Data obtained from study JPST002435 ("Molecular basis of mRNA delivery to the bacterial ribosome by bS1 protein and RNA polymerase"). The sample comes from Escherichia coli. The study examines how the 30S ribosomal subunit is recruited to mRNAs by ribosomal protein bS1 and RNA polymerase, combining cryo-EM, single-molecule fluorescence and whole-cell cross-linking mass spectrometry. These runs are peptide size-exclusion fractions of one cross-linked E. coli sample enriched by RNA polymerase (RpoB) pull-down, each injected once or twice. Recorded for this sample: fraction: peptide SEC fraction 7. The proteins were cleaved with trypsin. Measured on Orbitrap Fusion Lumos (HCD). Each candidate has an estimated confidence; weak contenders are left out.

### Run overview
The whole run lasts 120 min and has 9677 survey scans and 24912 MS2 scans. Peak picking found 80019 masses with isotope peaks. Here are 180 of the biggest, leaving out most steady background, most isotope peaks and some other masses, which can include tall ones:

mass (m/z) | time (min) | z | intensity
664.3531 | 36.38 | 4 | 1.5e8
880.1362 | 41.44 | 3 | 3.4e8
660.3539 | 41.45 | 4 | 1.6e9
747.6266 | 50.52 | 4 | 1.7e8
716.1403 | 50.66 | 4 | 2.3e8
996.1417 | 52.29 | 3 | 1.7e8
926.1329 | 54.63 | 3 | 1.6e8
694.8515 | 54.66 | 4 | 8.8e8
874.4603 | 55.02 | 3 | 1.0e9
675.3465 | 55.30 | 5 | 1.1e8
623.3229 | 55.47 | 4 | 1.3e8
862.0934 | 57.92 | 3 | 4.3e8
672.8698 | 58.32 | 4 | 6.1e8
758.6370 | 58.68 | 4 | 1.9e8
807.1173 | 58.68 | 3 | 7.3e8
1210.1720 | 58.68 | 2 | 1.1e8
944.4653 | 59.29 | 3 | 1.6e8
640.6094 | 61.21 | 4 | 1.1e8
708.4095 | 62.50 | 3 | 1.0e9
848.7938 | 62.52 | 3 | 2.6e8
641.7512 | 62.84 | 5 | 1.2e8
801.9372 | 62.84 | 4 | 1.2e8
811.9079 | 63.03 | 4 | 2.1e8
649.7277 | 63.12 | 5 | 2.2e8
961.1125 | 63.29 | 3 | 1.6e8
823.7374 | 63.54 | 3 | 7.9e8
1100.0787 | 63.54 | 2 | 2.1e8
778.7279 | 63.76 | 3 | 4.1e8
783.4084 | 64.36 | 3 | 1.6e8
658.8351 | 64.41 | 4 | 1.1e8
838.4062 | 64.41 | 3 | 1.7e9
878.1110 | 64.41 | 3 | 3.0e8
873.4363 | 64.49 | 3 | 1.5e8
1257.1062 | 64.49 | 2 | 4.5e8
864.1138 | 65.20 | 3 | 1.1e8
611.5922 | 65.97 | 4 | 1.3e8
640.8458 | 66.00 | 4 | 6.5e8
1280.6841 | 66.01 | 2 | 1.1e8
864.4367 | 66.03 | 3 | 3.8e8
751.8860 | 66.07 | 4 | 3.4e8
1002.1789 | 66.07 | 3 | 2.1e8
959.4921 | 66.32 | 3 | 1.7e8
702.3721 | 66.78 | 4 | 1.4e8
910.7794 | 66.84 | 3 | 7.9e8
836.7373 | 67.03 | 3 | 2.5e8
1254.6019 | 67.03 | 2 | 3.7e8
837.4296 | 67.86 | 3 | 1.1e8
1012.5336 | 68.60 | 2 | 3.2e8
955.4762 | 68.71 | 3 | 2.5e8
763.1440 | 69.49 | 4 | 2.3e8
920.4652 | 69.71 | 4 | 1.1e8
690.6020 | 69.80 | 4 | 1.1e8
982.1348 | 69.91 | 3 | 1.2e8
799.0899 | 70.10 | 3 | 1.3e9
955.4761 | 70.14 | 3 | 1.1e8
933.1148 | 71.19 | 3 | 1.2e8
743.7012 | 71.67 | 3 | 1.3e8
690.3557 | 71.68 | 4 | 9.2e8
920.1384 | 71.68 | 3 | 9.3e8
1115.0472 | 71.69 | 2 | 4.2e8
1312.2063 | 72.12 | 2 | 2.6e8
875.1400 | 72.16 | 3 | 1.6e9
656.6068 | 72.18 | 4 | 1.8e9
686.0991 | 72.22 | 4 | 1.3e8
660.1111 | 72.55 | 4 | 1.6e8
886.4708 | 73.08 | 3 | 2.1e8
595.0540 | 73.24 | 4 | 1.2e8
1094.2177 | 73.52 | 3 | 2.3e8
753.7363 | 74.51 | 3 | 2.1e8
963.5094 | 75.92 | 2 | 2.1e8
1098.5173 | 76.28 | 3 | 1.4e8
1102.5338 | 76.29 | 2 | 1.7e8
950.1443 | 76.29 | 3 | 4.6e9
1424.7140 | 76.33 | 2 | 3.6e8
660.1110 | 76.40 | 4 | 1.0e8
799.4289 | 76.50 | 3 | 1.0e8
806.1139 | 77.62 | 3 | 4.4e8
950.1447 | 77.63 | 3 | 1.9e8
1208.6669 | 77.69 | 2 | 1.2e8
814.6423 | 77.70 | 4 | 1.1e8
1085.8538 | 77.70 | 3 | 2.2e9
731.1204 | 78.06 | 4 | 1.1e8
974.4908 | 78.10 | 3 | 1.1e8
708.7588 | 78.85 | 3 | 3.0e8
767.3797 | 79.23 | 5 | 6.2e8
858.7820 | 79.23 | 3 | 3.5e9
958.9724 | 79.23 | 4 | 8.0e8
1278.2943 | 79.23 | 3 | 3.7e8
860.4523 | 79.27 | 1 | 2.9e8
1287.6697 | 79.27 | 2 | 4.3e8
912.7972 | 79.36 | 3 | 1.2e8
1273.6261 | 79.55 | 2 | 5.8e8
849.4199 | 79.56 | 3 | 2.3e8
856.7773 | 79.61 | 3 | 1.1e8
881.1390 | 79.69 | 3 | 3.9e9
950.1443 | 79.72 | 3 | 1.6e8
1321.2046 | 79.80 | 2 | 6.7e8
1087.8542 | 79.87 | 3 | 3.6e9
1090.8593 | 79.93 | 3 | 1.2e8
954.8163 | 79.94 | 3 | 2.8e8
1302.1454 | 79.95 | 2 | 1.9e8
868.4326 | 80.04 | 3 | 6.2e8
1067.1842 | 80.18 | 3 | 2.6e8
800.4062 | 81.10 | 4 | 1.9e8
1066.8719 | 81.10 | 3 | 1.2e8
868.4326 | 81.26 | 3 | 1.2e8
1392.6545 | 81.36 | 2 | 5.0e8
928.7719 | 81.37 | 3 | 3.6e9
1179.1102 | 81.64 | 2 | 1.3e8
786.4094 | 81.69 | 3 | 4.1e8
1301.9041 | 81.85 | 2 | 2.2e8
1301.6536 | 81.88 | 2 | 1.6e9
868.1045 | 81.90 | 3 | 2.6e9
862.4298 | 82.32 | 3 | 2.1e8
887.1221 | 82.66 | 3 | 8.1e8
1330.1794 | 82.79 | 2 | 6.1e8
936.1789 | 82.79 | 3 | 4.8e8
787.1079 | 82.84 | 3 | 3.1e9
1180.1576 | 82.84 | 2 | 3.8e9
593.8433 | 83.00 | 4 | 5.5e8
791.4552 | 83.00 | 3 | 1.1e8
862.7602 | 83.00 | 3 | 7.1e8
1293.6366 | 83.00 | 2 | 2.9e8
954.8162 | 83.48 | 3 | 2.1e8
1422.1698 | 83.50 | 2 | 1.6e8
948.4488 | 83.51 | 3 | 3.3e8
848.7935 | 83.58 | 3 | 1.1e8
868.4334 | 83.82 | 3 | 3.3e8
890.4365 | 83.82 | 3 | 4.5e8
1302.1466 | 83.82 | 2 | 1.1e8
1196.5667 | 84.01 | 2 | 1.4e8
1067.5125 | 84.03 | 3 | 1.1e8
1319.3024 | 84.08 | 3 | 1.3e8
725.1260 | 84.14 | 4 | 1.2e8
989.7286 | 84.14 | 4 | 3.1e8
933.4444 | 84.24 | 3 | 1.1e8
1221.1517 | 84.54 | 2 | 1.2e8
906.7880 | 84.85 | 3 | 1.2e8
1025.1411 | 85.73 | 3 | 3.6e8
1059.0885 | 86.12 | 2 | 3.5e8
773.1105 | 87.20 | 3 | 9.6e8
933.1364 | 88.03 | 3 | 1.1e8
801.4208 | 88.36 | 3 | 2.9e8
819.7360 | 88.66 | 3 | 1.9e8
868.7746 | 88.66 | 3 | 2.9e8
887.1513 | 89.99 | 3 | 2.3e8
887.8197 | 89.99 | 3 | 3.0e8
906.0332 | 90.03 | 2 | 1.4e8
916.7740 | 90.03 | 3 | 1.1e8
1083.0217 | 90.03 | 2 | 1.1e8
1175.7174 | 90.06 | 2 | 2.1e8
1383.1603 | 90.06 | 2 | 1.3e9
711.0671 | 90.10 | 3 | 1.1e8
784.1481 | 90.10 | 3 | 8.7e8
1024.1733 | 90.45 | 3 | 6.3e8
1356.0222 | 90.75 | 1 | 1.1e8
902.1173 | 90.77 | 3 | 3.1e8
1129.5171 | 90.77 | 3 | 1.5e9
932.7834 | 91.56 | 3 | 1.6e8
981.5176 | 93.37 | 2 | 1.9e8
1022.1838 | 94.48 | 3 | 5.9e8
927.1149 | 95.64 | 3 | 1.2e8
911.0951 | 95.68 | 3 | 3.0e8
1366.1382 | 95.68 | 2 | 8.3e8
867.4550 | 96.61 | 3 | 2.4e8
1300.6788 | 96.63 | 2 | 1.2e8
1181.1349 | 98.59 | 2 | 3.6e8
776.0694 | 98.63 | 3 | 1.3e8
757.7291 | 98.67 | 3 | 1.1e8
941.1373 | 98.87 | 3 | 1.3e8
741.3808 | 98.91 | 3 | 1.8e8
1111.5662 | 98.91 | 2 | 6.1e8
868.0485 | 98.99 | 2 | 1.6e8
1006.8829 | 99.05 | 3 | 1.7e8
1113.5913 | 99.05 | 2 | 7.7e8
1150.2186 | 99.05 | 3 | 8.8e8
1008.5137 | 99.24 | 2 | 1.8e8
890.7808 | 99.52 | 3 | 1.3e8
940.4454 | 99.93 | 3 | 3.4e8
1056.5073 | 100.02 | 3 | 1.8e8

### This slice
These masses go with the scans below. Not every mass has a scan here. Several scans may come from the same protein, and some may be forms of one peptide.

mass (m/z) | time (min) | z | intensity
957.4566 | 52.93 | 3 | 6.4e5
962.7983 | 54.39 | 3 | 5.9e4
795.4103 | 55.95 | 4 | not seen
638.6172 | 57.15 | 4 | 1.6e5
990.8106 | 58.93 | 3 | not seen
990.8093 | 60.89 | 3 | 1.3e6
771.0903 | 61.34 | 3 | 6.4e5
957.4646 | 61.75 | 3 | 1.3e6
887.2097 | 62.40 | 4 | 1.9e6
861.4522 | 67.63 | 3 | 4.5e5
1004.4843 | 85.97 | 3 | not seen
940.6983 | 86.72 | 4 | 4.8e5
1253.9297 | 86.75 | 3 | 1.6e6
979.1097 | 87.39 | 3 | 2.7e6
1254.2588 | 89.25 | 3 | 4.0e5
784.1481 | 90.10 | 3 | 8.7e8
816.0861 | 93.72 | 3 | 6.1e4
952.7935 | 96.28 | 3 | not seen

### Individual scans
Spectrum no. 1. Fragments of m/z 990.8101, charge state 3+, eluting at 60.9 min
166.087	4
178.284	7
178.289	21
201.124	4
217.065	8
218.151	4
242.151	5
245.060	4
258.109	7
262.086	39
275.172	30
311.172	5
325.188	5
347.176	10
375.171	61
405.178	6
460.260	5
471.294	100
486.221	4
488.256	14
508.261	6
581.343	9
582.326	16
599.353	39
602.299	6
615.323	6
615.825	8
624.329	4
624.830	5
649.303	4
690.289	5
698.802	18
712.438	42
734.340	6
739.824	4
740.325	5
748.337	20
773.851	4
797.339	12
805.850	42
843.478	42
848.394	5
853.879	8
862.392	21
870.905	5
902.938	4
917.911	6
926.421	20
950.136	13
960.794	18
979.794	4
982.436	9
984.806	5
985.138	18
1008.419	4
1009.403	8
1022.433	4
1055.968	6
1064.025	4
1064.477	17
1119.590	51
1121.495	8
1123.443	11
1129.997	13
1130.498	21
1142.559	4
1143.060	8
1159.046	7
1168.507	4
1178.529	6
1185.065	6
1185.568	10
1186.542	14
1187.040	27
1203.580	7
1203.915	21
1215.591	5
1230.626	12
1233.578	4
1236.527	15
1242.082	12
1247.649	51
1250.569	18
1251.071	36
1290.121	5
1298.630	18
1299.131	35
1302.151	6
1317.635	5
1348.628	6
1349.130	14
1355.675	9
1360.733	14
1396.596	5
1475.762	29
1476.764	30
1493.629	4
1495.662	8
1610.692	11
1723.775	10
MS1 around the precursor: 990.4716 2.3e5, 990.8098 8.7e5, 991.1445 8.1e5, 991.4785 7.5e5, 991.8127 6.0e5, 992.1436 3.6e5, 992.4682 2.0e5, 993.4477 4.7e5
Annotation: 218.15 [y(2) +AK]; 275.17 [y(3) +G]; 471.29 [y(5) +PV]; 599.35 [y(6) +Q]; 712.44 [y(7) +I]; 843.48 [y(8) +M]; 1119.59 [y(10) +EF]; 1247.65 [y(11) +Q]; 624.33 [y(11)++]; 1360.73 [y(12) +I]; 1475.76 [y(13) +D]; 1185.07 [y(22)++]; 1242.08 [y(23)++ +N]; 1298.63 [y(24)++ +I]; 262.09 [b(2) +M[+15.9949]N]; 375.17 [b(3) +I]; 488.26 [b(4) +I]; 602.30 [b(5) +N]; 982.44 [b(9)]; 1168.51 [b(11) +AD]; 1396.60 [b(13) +NN]; 698.80 [b(13)++]; 1495.66 [b(14) +V]; 748.34 [b(14)++]; 1610.69 [b(15) +D]; 805.85 [b(15)++]; 1723.78 [b(16) +I]; 862.39 [b(16)++]; 926.42 [b(17)++ +Q]; 1064.48 [b(19)++ +EF]; 1130.00 [b(20)++ +M]; 1186.54 [b(21)++ +I]; 1250.57 [b(22)++ +Q]; 1348.63 [b(24)++ +PV]; 201.12 [y(2)-NH3]; 582.33 [y(6)-NH3]; 1230.63 [y(11)-NH3]; 615.32 [y(11)-H2O++]; 1233.58 [y(23)-NH3++]; 1290.12 [y(24)-NH3++]; 245.06 [b(2)-NH3]; 311.17 [b(3)-CH4SO]; 690.29 [b(13)-NH3++]; 739.82 [b(14)-NH3++]; 797.34 [b(15)-NH3++]; 853.88 [b(16)-NH3++]; 917.91 [b(17)-NH3++]; 1055.97 [b(19)-NH3++]; 347.18 [a(3)]; 460.26 [a(4)]; 984.81 [precursor-H2O+++]; 985.14 [precursor-NH3+++]; 242.15 [internal IQ]; 258.11 [internal QE]; 325.19 [internal QPV]; 405.18 [internal QEF]; 486.22 [internal DIQE]; 615.83 [y(11)-H2O++ 13C]; 624.83 [y(11)++ 13C]; 740.33 [b(14)-NH3++ 13C]; 1130.50 [b(20)++ 13C]; 1185.57 [y(22)++ 13C]; 1187.04 [b(21)++ 13C]; 1251.07 [b(22)++ 13C]; 1299.13 [y(24)++ 13C]; 1349.13 [b(24)++ 13C]; 1476.76 [y(13) 13C]
Suggested sequence: M[+15.9949]NIINGGEHADNNVDIQEFMIQPVGAK (prob. 99%)

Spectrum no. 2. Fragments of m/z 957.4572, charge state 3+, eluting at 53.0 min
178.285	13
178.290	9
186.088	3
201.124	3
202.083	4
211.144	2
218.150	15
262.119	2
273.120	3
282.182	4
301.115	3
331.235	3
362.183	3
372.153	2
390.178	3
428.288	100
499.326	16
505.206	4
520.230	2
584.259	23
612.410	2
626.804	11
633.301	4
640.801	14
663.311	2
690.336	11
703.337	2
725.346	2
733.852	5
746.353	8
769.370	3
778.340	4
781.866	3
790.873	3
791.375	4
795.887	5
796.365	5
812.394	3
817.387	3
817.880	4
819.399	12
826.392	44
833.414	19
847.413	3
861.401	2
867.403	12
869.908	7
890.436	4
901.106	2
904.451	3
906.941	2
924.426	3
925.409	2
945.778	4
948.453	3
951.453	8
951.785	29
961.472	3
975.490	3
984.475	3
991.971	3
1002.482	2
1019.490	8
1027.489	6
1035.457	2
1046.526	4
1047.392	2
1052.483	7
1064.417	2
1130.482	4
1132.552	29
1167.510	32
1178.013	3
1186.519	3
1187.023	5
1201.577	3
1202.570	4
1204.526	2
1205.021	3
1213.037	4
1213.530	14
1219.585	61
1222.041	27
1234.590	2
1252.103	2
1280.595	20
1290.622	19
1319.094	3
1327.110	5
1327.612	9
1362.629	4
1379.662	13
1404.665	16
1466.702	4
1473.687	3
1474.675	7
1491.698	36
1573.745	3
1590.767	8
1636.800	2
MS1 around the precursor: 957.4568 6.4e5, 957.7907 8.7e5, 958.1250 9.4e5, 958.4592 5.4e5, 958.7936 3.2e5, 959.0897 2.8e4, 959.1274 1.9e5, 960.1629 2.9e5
Annotation: -
Suggested sequence: no peptide assigned

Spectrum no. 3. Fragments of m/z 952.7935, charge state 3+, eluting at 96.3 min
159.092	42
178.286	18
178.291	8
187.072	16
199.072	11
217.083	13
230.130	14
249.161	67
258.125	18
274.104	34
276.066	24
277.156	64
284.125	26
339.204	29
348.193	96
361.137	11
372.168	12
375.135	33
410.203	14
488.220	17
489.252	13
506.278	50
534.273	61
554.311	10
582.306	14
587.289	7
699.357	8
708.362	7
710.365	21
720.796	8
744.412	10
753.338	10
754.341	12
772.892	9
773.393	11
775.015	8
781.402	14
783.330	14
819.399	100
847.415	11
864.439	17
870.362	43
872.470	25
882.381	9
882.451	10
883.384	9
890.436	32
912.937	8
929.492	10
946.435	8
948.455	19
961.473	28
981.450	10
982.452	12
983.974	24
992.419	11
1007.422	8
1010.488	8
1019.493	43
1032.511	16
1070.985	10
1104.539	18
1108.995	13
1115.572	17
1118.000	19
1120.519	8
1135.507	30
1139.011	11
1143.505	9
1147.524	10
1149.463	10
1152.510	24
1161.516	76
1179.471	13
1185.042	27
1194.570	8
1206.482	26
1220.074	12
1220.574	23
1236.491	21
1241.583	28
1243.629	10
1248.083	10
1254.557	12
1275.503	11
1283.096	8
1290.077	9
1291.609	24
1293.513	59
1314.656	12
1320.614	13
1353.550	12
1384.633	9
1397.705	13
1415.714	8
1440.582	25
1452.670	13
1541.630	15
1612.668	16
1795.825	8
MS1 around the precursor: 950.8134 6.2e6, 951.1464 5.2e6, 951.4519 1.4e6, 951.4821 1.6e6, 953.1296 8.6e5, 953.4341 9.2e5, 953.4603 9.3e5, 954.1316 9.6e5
Annotation: 819.40 [y(9)]; 410.20 [y(9)++]; 890.44 [y(10) +A]; 961.47 [y(11) +A]; 1032.51 [y(12) +A]; 1220.57 [y(14) +GM]; 1194.57 [y(25)++]; 847.42 [b(17)++]; 912.94 [b(18)++ +M]; 948.46 [b(19)++ +A]; 983.97 [b(20)++ +A]; 1019.49 [b(21)++ +A]; 1010.49 [b(21)-H2O++]
Suggested sequence: GNPTVEAEVHLEGGFVGMAAAPSGASTGSR (prob. 60%)

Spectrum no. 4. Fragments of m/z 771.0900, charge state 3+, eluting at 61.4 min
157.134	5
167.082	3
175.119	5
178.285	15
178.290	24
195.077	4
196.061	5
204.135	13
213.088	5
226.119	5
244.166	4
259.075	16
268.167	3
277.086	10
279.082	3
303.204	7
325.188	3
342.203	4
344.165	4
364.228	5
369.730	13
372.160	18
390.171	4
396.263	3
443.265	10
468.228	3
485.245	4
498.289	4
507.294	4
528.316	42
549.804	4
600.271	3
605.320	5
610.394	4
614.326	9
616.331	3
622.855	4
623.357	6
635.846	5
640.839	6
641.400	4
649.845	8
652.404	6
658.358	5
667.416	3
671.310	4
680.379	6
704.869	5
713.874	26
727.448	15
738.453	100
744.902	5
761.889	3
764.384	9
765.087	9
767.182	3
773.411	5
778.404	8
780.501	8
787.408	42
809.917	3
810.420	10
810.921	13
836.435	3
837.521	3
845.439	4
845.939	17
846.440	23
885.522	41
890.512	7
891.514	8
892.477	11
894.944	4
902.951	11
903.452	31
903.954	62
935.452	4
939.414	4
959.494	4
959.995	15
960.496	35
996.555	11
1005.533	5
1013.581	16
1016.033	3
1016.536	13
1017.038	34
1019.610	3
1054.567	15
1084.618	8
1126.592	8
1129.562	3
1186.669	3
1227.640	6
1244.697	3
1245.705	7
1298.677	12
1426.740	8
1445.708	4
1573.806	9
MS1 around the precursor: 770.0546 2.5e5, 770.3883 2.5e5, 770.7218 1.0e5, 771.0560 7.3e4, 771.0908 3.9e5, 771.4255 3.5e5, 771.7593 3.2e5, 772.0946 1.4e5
Annotation: 204.14 [y(2) +GK]; 303.20 [y(3) +V]; 528.32 [y(5) +PQ]; 641.40 [y(6) +L]; 738.45 [y(7) +P]; 369.73 [y(7)++]; 885.52 [y(8) +F]; 443.27 [y(8)++]; 1013.58 [y(9) +Q]; 507.29 [y(9)++]; 1084.62 [y(10) +A]; 396.26 [b(4)]; 610.39 [b(6) +TL]; 667.42 [b(7) +G]; 780.50 [b(8) +I]; 837.52 [b(9) +G]; 1126.59 [b(11) +C[+57.0215]E]; 1227.64 [b(12) +T]; 614.33 [b(12)++]; 1298.68 [b(13) +A]; 649.85 [b(13)++]; 1426.74 [b(14) +Q]; 713.87 [b(14)++]; 1573.81 [b(15) +F]; 787.41 [b(15)++]; 892.48 [b(17)++ +PL]; 1054.57 [b(20)++ +PQV]; 996.56 [y(9)-NH3]; 605.32 [b(12)-H2O++]; 640.84 [b(13)-H2O++]; 704.87 [b(14)-H2O++]; 778.40 [b(15)-H2O++]; 765.09 [precursor-H2O+++]; 226.12 [internal PQ]; 268.17 [internal PGL]; 325.19 [internal PQV]
Suggested sequence: KPGLTLGIGC[+57.0215]ETAQFPLPQVGK (prob. 99%)
Likely interfering peptide: EM[+15.9949]LLDAMENPEKYPQLTIR, 3+, precursor 769.72. Ions: 175.12 [y(1)]; 277.09 [b(2)]; 390.17 [b(3)]; 727.45 [y(6)]; 890.51 [y(7)]; 1244.70 [y(10)]

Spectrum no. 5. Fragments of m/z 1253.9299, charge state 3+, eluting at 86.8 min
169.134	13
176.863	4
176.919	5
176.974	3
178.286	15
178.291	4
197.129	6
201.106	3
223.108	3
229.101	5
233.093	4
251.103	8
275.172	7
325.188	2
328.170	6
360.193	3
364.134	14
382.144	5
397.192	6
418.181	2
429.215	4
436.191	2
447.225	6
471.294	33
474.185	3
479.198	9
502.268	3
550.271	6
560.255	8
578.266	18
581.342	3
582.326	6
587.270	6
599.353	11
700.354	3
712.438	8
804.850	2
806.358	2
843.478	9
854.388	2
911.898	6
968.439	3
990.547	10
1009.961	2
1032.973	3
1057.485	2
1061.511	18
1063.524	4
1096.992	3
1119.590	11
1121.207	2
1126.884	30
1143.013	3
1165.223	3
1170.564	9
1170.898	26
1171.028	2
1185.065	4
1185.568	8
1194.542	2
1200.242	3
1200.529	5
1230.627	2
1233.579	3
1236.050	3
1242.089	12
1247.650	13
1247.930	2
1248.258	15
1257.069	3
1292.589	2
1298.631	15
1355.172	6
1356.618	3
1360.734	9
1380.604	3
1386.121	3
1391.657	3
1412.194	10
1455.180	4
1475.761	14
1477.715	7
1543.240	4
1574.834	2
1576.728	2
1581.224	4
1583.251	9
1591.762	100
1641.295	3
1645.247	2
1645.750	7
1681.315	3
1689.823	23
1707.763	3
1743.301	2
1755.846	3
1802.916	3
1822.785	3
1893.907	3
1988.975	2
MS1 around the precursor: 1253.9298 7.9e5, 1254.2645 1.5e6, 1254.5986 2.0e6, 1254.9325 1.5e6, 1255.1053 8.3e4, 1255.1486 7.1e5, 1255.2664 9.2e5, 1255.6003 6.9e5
Against scan 1, this peptide measures about 789.36 Da heavier. Recurring here: scan 1's y(8), y(10), y(11), y(12), y(13), y(22)++, y(23)++ and y(24)++. Moved by the same mass, divided by the ion's charge: scan 1's b(5) to 1391.66 (b(12) here), b(14)++ to 1143.01 (b(21)++ here), b(15)++ to 1200.53 (b(22)++ here), b(16)++ to 1257.07 (b(23)++ here), b(21)++ to 1581.22 (b(28)++ here).
Annotation: 275.17 [y(3) +GAK]; 471.29 [y(5) +PV]; 599.35 [y(6) +Q]; 712.44 [y(7) +I]; 843.48 [y(8) +M]; 990.55 [y(9) +F]; 1119.59 [y(10) +E]; 1247.65 [y(11) +Q]; 1360.73 [y(12) +I]; 1475.76 [y(13) +D]; 1574.83 [y(14) +V]; 1802.92 [y(16) +NN]; 1988.98 [y(18) +AD]; 1063.52 [y(19)++ +H]; 1185.07 [y(22)++ +GGE]; 1242.09 [y(23)++ +N]; 1298.63 [y(24)++ +I]; 1355.17 [y(25)++ +I]; 1412.19 [y(26)++ +N]; 1477.72 [y(27)++ +M]; 1543.24 [y(28)++ +M]; 1591.76 [y(29)++ +P]; 1641.30 [y(30)++ +V]; 1689.82 [y(31)++ +P]; 1126.88 [y(31)+++]; 1170.56 [y(32)+++ +M]; 251.10 [b(2) +YS]; 382.14 [b(3) +M]; 479.20 [b(4) +P]; 578.27 [b(5) +V]; 806.36 [b(7) +PM]; 1391.66 [b(12)]; 1143.01 [b(21)++]; 1200.53 [b(22)++ +D]; 1257.07 [b(23)++ +I]; 1581.22 [b(28)++]; 1645.25 [b(29)++ +Q]; 1743.30 [b(31)++ +PV]; 582.33 [y(6)-NH3]; 1230.63 [y(11)-NH3]; 1233.58 [y(23)-NH3++]; 1583.25 [y(29)-NH3++]; 1681.32 [y(31)-NH3++]; 233.09 [b(2)-H2O]; 364.13 [b(3)-H2O]; 560.26 [b(5)-H2O]; 223.11 [a(2)]; 550.27 [a(5)]; 1247.93 [precursor-H2O+++]; 1248.26 [precursor-NH3+++]; 169.13 [internal PV-CO]; 197.13 [internal PV]; 201.11 [internal MP-CO]; 229.10 [internal MP]; 325.19 [internal QPV]; 328.17 [internal MPV]; 474.19 [internal PMMN]; 587.27 [internal PMMNI]; 700.35 [internal PMMNII]; 1170.90 [y(32)+++ 13C]; 1185.57 [y(22)++ 13C]; 1645.75 [b(29)++ 13C]
Suggested sequence: YSMPVPMMNIINGGEHADNNVDIQEFMIQPVGAK (prob. 99%)

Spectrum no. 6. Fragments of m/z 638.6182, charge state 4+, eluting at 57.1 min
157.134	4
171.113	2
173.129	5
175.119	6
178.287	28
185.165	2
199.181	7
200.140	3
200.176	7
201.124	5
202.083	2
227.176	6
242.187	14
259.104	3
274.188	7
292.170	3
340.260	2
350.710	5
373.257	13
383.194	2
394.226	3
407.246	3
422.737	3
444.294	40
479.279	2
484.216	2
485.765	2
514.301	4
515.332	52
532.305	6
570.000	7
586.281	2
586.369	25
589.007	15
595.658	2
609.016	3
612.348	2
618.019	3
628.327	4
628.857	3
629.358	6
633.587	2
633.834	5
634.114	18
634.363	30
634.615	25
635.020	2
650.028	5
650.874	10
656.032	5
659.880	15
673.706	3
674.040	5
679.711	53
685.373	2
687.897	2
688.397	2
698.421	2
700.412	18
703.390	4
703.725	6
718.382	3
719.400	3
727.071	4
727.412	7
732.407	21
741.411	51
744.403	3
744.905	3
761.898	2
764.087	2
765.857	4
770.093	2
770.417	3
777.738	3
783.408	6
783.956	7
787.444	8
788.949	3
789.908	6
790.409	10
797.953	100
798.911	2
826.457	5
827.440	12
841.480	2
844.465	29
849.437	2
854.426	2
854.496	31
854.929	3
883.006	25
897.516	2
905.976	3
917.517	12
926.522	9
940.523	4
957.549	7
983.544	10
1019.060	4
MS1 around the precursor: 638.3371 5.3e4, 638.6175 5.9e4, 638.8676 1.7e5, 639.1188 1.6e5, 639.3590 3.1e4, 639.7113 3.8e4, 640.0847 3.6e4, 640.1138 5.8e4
Annotation: 175.12 [y(1) +R]; 274.19 [y(2) +V]; 373.26 [y(3) +V]; 444.29 [y(4) +A]; 515.33 [y(5) +A]; 586.37 [y(6) +A]; 700.41 [y(7) +N]; 350.71 [y(7)++]; 787.44 [y(8) +S]; 394.23 [y(8)++]; 844.47 [y(9) +G]; 422.74 [y(9)++]; 957.55 [y(10) +L]; 479.28 [y(10)++]; 685.37 [y(19)+++]; 227.18 [b(2) +II]; 340.26 [b(3) +I]; 659.88 [b(12)++]; 741.41 [b(13)++ +Y]; 797.95 [b(14)++ +L]; 532.31 [b(14)+++]; 854.50 [b(15)++ +L]; 570.00 [b(15)+++]; 883.01 [b(16)++ +G]; 589.01 [b(16)+++]; 926.52 [b(17)++ +S]; 618.02 [b(17)+++]; 983.54 [b(18)++ +N]; 656.03 [b(18)+++]; 1019.06 [b(19)++ +A]; 679.71 [b(19)+++]; 703.39 [b(20)+++ +A]; 727.07 [b(21)+++ +A]; 770.42 [y(8)-NH3]; 826.46 [y(9)-H2O]; 827.44 [y(9)-NH3]; 940.52 [y(10)-NH3]; 650.87 [b(12)-H2O++]; 732.41 [b(13)-H2O++]; 788.95 [b(14)-H2O++]; 917.52 [b(17)-H2O++]; 199.18 [a(2)]; 634.11 [precursor-H2O++++]; 634.36 [precursor-NH3++++]; 171.11 [internal LG]; 202.08 [internal SN]; 259.10 [internal GSN]; 634.62 [precursor-NH3++++ 13C]; 703.73 [b(20)+++ 13C]; 727.41 [b(21)+++ 13C]
Suggested sequence: IIIASHRPDITTYLLGSNAAAVVR (prob. 99%)

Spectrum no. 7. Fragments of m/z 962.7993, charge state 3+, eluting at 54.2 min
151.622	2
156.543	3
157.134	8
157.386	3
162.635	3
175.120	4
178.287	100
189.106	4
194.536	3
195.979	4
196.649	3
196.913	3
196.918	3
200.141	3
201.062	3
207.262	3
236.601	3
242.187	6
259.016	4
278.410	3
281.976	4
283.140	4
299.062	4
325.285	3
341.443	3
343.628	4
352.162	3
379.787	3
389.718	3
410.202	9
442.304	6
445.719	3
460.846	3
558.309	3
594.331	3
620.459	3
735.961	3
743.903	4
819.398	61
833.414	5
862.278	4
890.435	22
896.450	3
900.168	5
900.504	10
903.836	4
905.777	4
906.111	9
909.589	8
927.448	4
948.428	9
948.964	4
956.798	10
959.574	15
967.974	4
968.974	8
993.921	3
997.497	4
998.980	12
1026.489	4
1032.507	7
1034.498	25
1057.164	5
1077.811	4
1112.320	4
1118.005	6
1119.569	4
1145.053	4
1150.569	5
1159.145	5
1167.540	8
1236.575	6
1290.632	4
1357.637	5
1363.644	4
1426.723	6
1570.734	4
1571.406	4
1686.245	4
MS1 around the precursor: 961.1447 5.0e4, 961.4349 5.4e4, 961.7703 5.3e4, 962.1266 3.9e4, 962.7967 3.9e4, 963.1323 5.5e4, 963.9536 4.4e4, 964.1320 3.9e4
Annotation: 175.12 [y(1) +R]; 819.40 [y(9)]; 410.20 [y(9)++]; 890.44 [y(10) +A]; 445.72 [y(10)++]; 1032.51 [y(12) +AA]; 1236.58 [y(14) +GM[+15.9949]]; 1145.05 [y(24)++]; 905.78 [y(28)+++]; 1290.63 [b(12)]; 998.98 [b(20)++]; 1034.50 [b(21)++ +A]; 352.16 [b(4)-H2O]; 956.80 [precursor-H2O+++]; 906.11 [y(28)+++ 13C]
Suggested sequence: GNPTVEAE[+14.0157]VHLEGGFVGM[+15.9949]AAAPSGASTGSR (prob. 20%); else GNPTVEAEVHLE[+14.0157]GGFVGM[+15.9949]AAAPSGASTGSR (prob. 15%)
Positional isomers that this scan does not fully resolve.

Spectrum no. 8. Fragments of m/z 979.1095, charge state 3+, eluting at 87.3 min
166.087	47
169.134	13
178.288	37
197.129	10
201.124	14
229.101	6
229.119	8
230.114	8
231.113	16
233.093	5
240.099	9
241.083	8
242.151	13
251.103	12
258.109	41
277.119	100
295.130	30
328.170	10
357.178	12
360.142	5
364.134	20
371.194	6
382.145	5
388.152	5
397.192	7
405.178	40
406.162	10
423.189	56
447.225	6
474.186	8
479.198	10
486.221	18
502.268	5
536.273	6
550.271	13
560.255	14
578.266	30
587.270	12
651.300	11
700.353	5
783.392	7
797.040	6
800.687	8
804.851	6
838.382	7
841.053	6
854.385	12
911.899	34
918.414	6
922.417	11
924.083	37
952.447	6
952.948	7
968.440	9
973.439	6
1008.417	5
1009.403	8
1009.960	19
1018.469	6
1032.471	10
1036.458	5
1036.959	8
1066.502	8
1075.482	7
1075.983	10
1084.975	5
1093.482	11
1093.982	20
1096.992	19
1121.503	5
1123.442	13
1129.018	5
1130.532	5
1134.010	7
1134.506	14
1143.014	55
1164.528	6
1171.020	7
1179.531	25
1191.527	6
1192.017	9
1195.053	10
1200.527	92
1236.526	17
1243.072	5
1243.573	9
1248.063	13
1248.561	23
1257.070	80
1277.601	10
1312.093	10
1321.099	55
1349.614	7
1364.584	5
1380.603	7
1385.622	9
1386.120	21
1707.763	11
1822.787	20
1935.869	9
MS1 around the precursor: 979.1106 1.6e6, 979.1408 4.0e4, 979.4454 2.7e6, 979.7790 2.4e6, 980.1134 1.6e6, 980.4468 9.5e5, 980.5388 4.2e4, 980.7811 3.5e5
Relative to scan 5, this peptide measures about 824.46 Da lighter. The peaks in common include that scan's b(2), b(3), b(4), b(5), b(21)++, b(22)++ and b(23)++. Moved by the same mass: scan 5's y(9) to 166.09 (y(1) here), y(10) to 295.13 (y(2) here), y(11) to 423.19 (y(3) here), y(12) to 536.27 (y(4) here), y(13) to 651.30 (y(5) here).
Annotation: 166.09 [y(1) +F]; 295.13 [y(2) +E]; 423.19 [y(3) +Q]; 536.27 [y(4) +I]; 651.30 [y(5) +D]; 1093.48 [y(9)]; 1179.53 [y(21)++]; 251.10 [b(2) +YS]; 382.15 [b(3) +M]; 479.20 [b(4) +P]; 578.27 [b(5) +V]; 1164.53 [b(10)]; 1036.46 [b(19)++]; 1143.01 [b(21)++ +NV]; 1200.53 [b(22)++ +D]; 1257.07 [b(23)++ +I]; 1321.10 [b(24)++ +Q]; 1385.62 [b(25)++ +E]; 277.12 [y(2)-H2O]; 405.18 [y(3)-H2O]; 406.16 [y(3)-NH3]; 1171.02 [y(21)-NH3++]; 233.09 [b(2)-H2O]; 364.13 [b(3)-H2O]; 560.26 [b(5)-H2O]; 1084.98 [b(20)-NH3++]; 1134.01 [b(21)-H2O++]; 1134.51 [b(21)-NH3++]; 1191.53 [b(22)-H2O++]; 1192.02 [b(22)-NH3++]; 1248.06 [b(23)-H2O++]; 1248.56 [b(23)-NH3++]; 1312.09 [b(24)-H2O++]; 550.27 [a(5)]; 973.44 [precursor-NH3+++]; 169.13 [internal PV-CO]; 197.13 [internal PV]; 201.12 [internal DI-CO]; 229.10 [internal MP]; 229.12 [internal DI]; 230.11 [internal QE-CO]; 240.10 [internal QE-H2O]; 242.15 [internal IQ]; 258.11 [internal QE]; 328.17 [internal MPV]; 357.18 [internal DIQ]; 360.14 [internal PMM]; 371.19 [internal IQE]; 474.19 [internal PMMN]; 486.22 [internal DIQE]; 587.27 [internal PMMNI]; 700.35 [internal PMMNII]; 1036.96 [b(19)++ 13C]; 1386.12 [b(25)++ 13C]
Suggested sequence: YSMPVPMMNIINGGEHADNNVDIQEF (prob. 99%)

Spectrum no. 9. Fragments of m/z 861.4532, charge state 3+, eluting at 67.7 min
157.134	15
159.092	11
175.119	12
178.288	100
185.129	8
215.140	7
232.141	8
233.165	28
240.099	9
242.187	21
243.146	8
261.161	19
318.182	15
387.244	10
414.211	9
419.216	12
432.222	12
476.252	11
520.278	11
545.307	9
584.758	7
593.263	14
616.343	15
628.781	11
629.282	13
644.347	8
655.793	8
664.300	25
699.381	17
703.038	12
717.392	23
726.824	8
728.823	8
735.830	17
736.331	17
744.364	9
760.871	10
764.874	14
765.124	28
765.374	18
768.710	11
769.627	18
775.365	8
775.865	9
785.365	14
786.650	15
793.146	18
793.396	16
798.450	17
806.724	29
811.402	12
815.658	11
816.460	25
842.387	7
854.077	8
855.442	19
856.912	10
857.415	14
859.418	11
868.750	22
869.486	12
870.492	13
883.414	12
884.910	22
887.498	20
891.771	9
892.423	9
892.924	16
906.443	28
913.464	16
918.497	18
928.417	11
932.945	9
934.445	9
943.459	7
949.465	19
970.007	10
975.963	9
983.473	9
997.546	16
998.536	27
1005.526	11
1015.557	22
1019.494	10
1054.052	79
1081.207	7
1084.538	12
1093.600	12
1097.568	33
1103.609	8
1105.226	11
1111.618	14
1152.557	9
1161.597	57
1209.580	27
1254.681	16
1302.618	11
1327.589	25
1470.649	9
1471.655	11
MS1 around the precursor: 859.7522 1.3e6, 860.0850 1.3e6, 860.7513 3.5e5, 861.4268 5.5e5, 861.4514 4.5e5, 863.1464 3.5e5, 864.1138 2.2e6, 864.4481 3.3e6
Annotation: 520.28 [y(4)]; 918.50 [y(8)]; 1103.61 [y(10) +GK]; 616.34 [y(11)++ +Q]; 913.46 [y(16)++]; 970.01 [y(17)++ +I]; 1005.53 [y(18)++ +A]; 1054.05 [y(19)++ +P]; 1097.57 [y(20)++ +S]; 1161.60 [y(22)++ +GA]; 261.16 [b(2) +LF]; 318.18 [b(3) +G]; 476.25 [b(5) +AS]; 644.35 [b(7) +PA]; 233.17 [a(2)]; 855.44 [precursor-H2O+++]
Suggested sequence: LFGASPAIC[+57.0215]SSFLQGKPTSLPFEK (prob. 90%)

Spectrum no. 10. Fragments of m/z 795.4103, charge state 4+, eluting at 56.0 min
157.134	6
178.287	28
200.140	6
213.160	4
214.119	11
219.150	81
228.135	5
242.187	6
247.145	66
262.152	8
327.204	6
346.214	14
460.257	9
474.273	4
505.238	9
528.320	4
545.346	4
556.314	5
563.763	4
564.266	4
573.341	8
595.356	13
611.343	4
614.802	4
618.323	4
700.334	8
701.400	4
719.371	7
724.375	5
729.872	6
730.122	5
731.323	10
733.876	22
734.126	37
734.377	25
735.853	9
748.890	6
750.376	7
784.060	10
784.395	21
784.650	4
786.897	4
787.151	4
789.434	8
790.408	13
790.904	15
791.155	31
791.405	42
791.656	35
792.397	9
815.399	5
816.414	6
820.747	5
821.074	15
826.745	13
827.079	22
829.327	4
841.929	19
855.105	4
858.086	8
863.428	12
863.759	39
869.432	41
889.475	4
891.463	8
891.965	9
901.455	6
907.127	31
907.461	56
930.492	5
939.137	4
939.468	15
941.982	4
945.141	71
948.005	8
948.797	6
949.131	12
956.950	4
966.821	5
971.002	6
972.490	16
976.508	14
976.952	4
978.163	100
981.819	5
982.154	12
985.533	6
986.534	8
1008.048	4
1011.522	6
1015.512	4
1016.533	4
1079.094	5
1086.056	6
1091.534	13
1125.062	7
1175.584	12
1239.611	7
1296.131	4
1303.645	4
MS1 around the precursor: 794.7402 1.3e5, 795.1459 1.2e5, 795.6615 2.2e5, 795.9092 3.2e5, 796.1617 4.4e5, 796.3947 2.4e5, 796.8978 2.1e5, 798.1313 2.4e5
Annotation: 262.15 [y(2) +SR]; 505.24 [y(4) +NE]; 618.32 [y(5) +L]; 719.37 [y(6) +T]; 790.41 [y(7) +A]; 889.48 [y(8) +V]; 976.51 [y(9) +S]; 1091.53 [y(10) +D]; 614.80 [y(11)++ +H]; 700.33 [y(13)++ +GN]; 735.85 [y(14)++ +A]; 792.40 [y(15)++ +L]; 841.93 [y(16)++ +V]; 891.46 [y(17)++ +V]; 948.01 [y(18)++ +L]; 1016.53 [y(19)++ +H]; 1125.06 [y(21)++ +GC[+57.0215]]; 750.38 [y(21)+++]; 1175.58 [y(22)++ +T]; 784.06 [y(22)+++]; 1239.61 [y(23)++ +Q]; 826.75 [y(23)+++]; 1303.65 [y(24)++ +Q]; 869.43 [y(24)+++]; 907.13 [y(25)+++ +L]; 945.14 [y(26)+++ +N]; 978.16 [y(27)+++ +V]; 733.88 [y(27)++++]; 247.15 [b(2) +FV]; 346.21 [b(3) +V]; 460.26 [b(4) +N]; 573.34 [b(5) +L]; 701.40 [b(6) +Q]; 748.89 [b(13)++]; 556.31 [b(5)-NH3]; 219.15 [a(2)]; 545.35 [a(5)]; 790.90 [precursor-H2O++++]; 791.16 [precursor-NH3++++]; 200.14 [internal NL-CO]; 213.16 [internal LV]; 214.12 [internal VN]; 228.14 [internal NL]; 327.20 [internal VNL]; 734.13 [y(27)++++ 13C]; 734.38 [y(27)++++ 13C2]; 784.40 [y(22)+++ 13C]; 791.41 [precursor-NH3++++ 13C]; 791.66 [precursor-NH3++++ 13C2]; 827.08 [y(23)+++ 13C]; 891.97 [y(17)++ 13C]; 907.46 [y(25)+++ 13C]
Suggested sequence: FVVNLQQTGC[+57.0215]HLVVLAGNHDSVATLNESR (prob. 99%)

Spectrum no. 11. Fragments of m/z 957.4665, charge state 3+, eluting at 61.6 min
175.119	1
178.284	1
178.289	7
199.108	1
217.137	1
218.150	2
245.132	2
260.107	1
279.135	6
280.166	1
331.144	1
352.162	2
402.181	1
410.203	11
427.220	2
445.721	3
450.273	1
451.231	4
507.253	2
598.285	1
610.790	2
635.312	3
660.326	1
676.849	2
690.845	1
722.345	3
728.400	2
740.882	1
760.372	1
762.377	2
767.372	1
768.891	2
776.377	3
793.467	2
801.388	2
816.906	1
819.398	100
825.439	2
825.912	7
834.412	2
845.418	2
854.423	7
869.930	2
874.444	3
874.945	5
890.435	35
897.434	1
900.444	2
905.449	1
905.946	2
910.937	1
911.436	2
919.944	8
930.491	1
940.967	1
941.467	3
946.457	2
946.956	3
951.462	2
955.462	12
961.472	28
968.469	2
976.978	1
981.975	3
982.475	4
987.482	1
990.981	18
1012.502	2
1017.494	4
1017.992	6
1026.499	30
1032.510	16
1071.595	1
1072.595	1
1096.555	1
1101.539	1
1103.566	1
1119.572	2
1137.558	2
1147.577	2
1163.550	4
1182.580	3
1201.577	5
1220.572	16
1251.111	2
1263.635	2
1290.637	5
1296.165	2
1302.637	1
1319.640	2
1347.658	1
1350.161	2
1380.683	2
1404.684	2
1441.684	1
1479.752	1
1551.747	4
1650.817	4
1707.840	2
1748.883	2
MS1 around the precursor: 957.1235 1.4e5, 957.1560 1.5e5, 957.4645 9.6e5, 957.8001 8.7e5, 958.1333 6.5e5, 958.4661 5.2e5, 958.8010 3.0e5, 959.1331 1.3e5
Annotation: 175.12 [y(1) +R]; 507.25 [y(5)]; 635.31 [y(7) +GA]; 722.35 [y(8) +S]; 819.40 [y(9) +P]; 410.20 [y(9)++]; 890.44 [y(10) +A]; 445.72 [y(10)++]; 961.47 [y(11) +A]; 1032.51 [y(12) +A]; 1163.55 [y(13) +M]; 1220.57 [y(14) +G]; 610.79 [y(14)++]; 1319.64 [y(15) +V]; 660.33 [y(15)++]; 987.48 [y(21)++]; 1101.54 [y(23)++ +EV]; 1201.58 [y(25)++ +EA]; 1251.11 [y(26)++ +V]; 1350.16 [y(28)++ +PT]; 900.44 [y(28)+++]; 598.29 [b(6)]; 897.43 [b(9) +AEV]; 1147.58 [b(11) +HL]; 1290.64 [b(12) +E[+14.0157]]; 1347.66 [b(13) +G]; 1404.68 [b(14) +G]; 1551.75 [b(15) +F]; 776.38 [b(15)++]; 1650.82 [b(16) +V]; 825.91 [b(16)++]; 1707.84 [b(17) +G]; 854.42 [b(17)++]; 919.94 [b(18)++ +M]; 955.46 [b(19)++ +A]; 990.98 [b(20)++ +A]; 1026.50 [b(21)++ +A]; 1182.58 [b(25)++]; 801.39 [y(9)-H2O]; 352.16 [b(4)-H2O]; 451.23 [b(5)-H2O]; 767.37 [b(15)-H2O++]; 816.91 [b(16)-H2O++]; 845.42 [b(17)-H2O++]; 910.94 [b(18)-H2O++]; 911.44 [b(18)-NH3++]; 946.46 [b(19)-H2O++]; 946.96 [b(19)-NH3++]; 981.98 [b(20)-H2O++]; 982.48 [b(20)-NH3++]; 1017.49 [b(21)-H2O++]; 1017.99 [b(21)-NH3++]; 951.46 [precursor-H2O+++]; 199.11 [internal PT]; 260.11 [internal GMA]; 331.14 [internal GMAA]; 427.22 [internal PTVE]
Suggested sequence: GNPTVEAEVHLE[+14.0157]GGFVGMAAAPSGASTGSR (prob. 90%)

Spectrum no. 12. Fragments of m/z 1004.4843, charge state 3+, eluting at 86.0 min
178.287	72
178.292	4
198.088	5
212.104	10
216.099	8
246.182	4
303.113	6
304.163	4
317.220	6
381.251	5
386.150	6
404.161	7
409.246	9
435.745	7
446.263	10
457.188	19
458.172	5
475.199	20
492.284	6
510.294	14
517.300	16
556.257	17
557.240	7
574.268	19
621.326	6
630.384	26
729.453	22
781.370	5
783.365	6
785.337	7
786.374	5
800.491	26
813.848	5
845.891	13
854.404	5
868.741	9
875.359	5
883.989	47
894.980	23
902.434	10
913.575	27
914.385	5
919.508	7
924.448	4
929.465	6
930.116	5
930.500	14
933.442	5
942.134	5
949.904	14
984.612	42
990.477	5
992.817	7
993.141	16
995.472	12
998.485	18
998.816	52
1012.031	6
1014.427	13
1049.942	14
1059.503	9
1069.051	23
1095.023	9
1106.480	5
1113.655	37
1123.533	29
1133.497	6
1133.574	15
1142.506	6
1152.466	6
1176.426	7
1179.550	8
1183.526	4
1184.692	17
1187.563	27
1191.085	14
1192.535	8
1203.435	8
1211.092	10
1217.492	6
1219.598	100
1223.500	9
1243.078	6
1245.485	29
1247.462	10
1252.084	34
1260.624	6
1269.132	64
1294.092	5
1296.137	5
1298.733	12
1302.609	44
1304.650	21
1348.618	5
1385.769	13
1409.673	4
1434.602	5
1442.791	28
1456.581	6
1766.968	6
Annotation: -
Suggested sequence: no reliable match

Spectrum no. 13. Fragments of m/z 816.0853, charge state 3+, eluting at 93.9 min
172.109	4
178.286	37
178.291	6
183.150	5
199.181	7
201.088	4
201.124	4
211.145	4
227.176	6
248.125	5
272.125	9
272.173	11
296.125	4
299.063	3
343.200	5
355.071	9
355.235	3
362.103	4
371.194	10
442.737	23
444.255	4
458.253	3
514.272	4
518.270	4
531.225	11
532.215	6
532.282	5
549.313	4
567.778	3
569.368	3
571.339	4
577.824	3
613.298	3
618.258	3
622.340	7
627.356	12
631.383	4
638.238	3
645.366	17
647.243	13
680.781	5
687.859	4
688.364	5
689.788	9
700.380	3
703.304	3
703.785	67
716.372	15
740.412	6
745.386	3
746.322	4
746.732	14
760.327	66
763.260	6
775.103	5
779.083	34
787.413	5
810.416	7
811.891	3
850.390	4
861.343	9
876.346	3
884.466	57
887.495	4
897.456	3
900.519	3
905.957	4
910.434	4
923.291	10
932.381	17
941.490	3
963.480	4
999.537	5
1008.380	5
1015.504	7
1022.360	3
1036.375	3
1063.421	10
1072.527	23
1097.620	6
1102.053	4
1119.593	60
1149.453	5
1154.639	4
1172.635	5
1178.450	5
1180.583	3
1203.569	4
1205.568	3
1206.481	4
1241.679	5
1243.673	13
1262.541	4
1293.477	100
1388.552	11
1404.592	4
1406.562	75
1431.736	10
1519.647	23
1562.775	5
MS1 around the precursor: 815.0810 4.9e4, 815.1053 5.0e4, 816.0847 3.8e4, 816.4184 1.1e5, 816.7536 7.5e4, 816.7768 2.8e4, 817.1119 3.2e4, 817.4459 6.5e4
Annotation: 272.17 [y(2) +PR]; 458.25 [y(3) +W]; 571.34 [y(4) +L]; 700.38 [y(5) +E]; 787.41 [y(6) +S]; 884.47 [y(7) +P]; 442.74 [y(7)++]; 1015.50 [y(8) +M]; 1072.53 [y(9) +G]; 1203.57 [y(10) +M]; 227.18 [b(2) +IL]; 355.24 [b(4) +GA]; 631.38 [b(6) +LY]; 887.50 [b(9) +GQA]; 1172.64 [b(12) +LGD]; 1243.67 [b(13) +A]; 1431.74 [b(15) +MG]; 1562.78 [b(16) +M]; 199.18 [a(2)]
Suggested sequence: ILGALYGQALGDAMGMPSELWPR (prob. 99%)

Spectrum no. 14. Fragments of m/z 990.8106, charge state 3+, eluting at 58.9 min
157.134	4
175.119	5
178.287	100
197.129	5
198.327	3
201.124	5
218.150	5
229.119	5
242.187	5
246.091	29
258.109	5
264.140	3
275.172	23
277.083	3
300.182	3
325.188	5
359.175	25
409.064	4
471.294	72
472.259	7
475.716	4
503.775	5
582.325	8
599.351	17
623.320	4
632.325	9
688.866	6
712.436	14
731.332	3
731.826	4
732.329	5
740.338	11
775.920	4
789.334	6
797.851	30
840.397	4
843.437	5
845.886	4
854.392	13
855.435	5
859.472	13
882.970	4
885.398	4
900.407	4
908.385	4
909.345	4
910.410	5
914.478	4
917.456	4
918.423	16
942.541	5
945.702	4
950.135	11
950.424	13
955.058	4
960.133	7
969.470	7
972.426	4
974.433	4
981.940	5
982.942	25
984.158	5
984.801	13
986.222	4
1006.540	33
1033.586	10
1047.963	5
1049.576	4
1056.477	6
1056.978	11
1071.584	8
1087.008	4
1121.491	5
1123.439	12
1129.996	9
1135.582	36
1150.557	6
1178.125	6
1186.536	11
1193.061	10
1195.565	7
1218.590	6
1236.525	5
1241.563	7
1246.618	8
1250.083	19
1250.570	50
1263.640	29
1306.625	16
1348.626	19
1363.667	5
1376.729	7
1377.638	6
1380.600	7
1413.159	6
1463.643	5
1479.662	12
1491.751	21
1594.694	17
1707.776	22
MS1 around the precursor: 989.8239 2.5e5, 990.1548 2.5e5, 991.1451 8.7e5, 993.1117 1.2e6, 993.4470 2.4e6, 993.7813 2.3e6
The same precursor as scan 1, but 2 min earlier. A modification may sit on another residue here, which would move the fragments between the two sites. The peaks in common include scan 1's b(21)++, b(22)++, b(24)++, y(2), y(3), y(5), y(6) and y(7).
Annotation: 218.15 [y(2) +AK]; 275.17 [y(3) +G]; 471.29 [y(5) +PV]; 599.35 [y(6) +Q]; 300.18 [y(6)++]; 712.44 [y(7) +I]; 859.47 [y(8) +M[+15.9949]]; 1006.54 [y(9) +F]; 503.78 [y(9)++]; 1135.58 [y(10) +E]; 1263.64 [y(11) +Q]; 632.33 [y(11)++]; 1376.73 [y(12) +I]; 688.87 [y(12)++]; 1491.75 [y(13) +D]; 1193.06 [y(22)++]; 1250.08 [y(23)++ +N]; 1306.63 [y(24)++ +I]; 246.09 [b(2) +MN]; 359.18 [b(3) +I]; 472.26 [b(4) +I]; 1380.60 [b(13)]; 1479.66 [b(14) +V]; 740.34 [b(14)++]; 1594.69 [b(15) +D]; 797.85 [b(15)++]; 1707.78 [b(16) +I]; 854.39 [b(16)++]; 918.42 [b(17)++ +Q]; 982.94 [b(18)++ +E]; 1056.48 [b(19)++ +F]; 1130.00 [b(20)++ +M[+15.9949]]; 1186.54 [b(21)++ +I]; 1250.57 [b(22)++ +Q]; 1348.63 [b(24)++ +PV]; 201.12 [y(2)-NH3]; 582.33 [y(6)-NH3]; 942.54 [y(9)-CH4SO]; 1071.58 [y(10)-CH4SO]; 1246.62 [y(11)-NH3]; 623.32 [y(11)-H2O++]; 731.33 [b(14)-H2O++]; 731.83 [b(14)-NH3++]; 789.33 [b(15)-NH3++]; 845.89 [b(16)-NH3++]; 974.43 [b(18)-NH3++]; 1047.96 [b(19)-NH3++]; 1121.49 [b(20)-NH3++]; 1241.56 [b(22)-H2O++]; 969.47 [precursor-CH4SO+++]; 984.80 [precursor-H2O+++]; 197.13 [internal PV]; 229.12 [internal DI]; 258.11 [internal QE]; 325.19 [internal QPV]; 732.33 [b(14)-NH3++ 13C]; 1056.98 [b(19)++ 13C]
Suggested sequence: MNIINGGEHADNNVDIQEFM[+15.9949]IQPVGAK (prob. 99%)

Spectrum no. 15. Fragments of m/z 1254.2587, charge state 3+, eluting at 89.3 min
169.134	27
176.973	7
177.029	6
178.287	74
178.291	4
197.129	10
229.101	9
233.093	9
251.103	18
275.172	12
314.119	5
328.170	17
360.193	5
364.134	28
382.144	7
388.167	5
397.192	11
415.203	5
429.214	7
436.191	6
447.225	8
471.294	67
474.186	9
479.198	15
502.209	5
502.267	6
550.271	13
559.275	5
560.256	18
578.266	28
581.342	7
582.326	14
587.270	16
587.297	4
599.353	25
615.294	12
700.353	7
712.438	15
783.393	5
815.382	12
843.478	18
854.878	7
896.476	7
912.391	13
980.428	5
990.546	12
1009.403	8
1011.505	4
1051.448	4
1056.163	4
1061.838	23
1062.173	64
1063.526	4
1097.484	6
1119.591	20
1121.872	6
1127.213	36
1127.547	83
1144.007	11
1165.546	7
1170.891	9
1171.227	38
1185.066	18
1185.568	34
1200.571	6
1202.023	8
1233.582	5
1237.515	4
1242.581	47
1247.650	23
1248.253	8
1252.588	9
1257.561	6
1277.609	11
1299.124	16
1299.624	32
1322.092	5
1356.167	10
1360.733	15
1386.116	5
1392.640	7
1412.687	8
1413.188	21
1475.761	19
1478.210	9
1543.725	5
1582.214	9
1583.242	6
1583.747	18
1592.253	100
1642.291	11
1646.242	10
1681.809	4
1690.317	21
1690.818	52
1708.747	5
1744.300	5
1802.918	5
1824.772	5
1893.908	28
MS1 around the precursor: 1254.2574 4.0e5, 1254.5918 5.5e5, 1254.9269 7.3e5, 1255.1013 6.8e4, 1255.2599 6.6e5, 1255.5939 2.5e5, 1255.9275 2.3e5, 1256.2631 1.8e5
Compared with scan 5, this peptide measures about 0.99 Da heavier. Shared peaks include that scan's y(9), y(10), y(11), y(12), y(13), y(16), y(19)++ and y(22)++. Moved by the same mass, divided by the ion's charge: that scan's b(12) to 1392.64, b(23)++ to 1257.56, y(23)++ to 1242.58, y(24)++ to 1299.12, y(26)++ to 1412.69.
Annotation: 275.17 [y(3) +GAK]; 471.29 [y(5) +PV]; 599.35 [y(6) +Q]; 712.44 [y(7) +I]; 843.48 [y(8) +M]; 990.55 [y(9) +F]; 1119.59 [y(10) +E]; 1247.65 [y(11) +Q]; 1360.73 [y(12) +I]; 1475.76 [y(13) +D]; 1802.92 [y(16) +NNV]; 1063.53 [y(19)++ +HAD]; 1185.07 [y(22)++ +GGE]; 1242.58 [y(23)++ +N[+0.9840]]; 1299.12 [y(24)++ +I]; 1412.69 [y(26)++ +NI]; 1478.21 [y(27)++ +M]; 1543.73 [y(28)++ +M]; 1592.25 [y(29)++ +P]; 1690.32 [y(31)++ +PV]; 1127.21 [y(31)+++]; 1170.89 [y(32)+++ +M]; 251.10 [b(2) +YS]; 382.14 [b(3) +M]; 479.20 [b(4) +P]; 578.27 [b(5) +V]; 1051.45 [b(9)]; 1277.61 [b(11) +II]; 1392.64 [b(12) +N[+0.9840]]; 1257.56 [b(23)++]; 1386.12 [b(25)++ +QE]; 582.33 [y(6)-NH3]; 1233.58 [y(23)-H2O++]; 1583.24 [y(29)-H2O++]; 1583.75 [y(29)-NH3++]; 1681.81 [y(31)-NH3++]; 233.09 [b(2)-H2O]; 364.13 [b(3)-H2O]; 560.26 [b(5)-H2O]; 550.27 [a(5)]; 1248.25 [precursor-H2O+++]; 169.13 [internal PV-CO]; 197.13 [internal PV]; 229.10 [internal MP]; 328.17 [internal MPV]; 415.20 [internal SMPV]; 474.19 [internal PMMN]; 587.27 [internal PMMNI]; 700.35 [internal PMMNII]; 1127.55 [y(31)+++ 13C]; 1185.57 [y(22)++ 13C]; 1299.62 [y(24)++ 13C]; 1413.19 [y(26)++ 13C]; 1690.82 [y(31)++ 13C]
Suggested sequence: YSMPVPMMNIIN[+0.9840]GGEHADNNVDIQEFMIQPVGAK (prob. 99%)

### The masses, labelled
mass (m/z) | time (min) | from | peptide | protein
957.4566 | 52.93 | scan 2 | unknown | -
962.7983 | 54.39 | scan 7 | GNPTVEAE[+14.0157]VHLEGGFVGM[+15.9949]AAAPSGASTGSR (only a guess) | eno, if the peptide is right
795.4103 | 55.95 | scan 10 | FVVNLQQTGC[+57.0215]HLVVLAGNHDSVATLNESR | sbcD
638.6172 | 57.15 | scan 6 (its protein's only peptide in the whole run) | IIIASHRPDITTYLLGSNAAAVVR | uspF (rests on one peptide)
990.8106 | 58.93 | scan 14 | MNIINGGEHADNNVDIQEFM[+15.9949]IQPVGAK | eno
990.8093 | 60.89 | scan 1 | M[+15.9949]NIINGGEHADNNVDIQEFMIQPVGAK | eno
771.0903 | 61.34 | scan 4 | KPGLTLGIGC[+57.0215]ETAQFPLPQVGK | gshA
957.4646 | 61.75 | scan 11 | GNPTVEAEVHLE[+14.0157]GGFVGMAAAPSGASTGSR | eno
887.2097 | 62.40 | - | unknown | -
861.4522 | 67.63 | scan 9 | LFGASPAIC[+57.0215]SSFLQGKPTSLPFEK | gshA
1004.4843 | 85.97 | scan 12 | unknown | -
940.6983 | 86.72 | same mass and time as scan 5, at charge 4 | YSMPVPMMNIINGGEHADNNVDIQEFMIQPVGAK | eno
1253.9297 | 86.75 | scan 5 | YSMPVPMMNIINGGEHADNNVDIQEFMIQPVGAK | eno
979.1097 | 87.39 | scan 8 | YSMPVPMMNIINGGEHADNNVDIQEF | eno
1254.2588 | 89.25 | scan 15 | YSMPVPMMNIIN[+0.9840]GGEHADNNVDIQEFMIQPVGAK | eno
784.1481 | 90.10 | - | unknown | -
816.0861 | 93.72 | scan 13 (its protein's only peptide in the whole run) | ILGALYGQALGDAMGMPSELWPR | yegU (rests on one peptide)
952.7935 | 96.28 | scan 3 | GNPTVEAEVHLEGGFVGMAAAPSGASTGSR (uncertain) | eno, if the peptide is right

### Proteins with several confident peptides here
- Scans 1, 5, 8, 11, 14 and 15: 4 peptides of Enolase (eno, P0A6Q1). These scans cover residues 17-46 and 144-177 of its 432 residues. Scans 3 and 7 may belong here too.
- Scans 4 and 9: 2 peptides of Glutamate--cysteine ligase (gshA, Q8X900). These scans cover residues 197-220 and 386-407 of its 518 residues.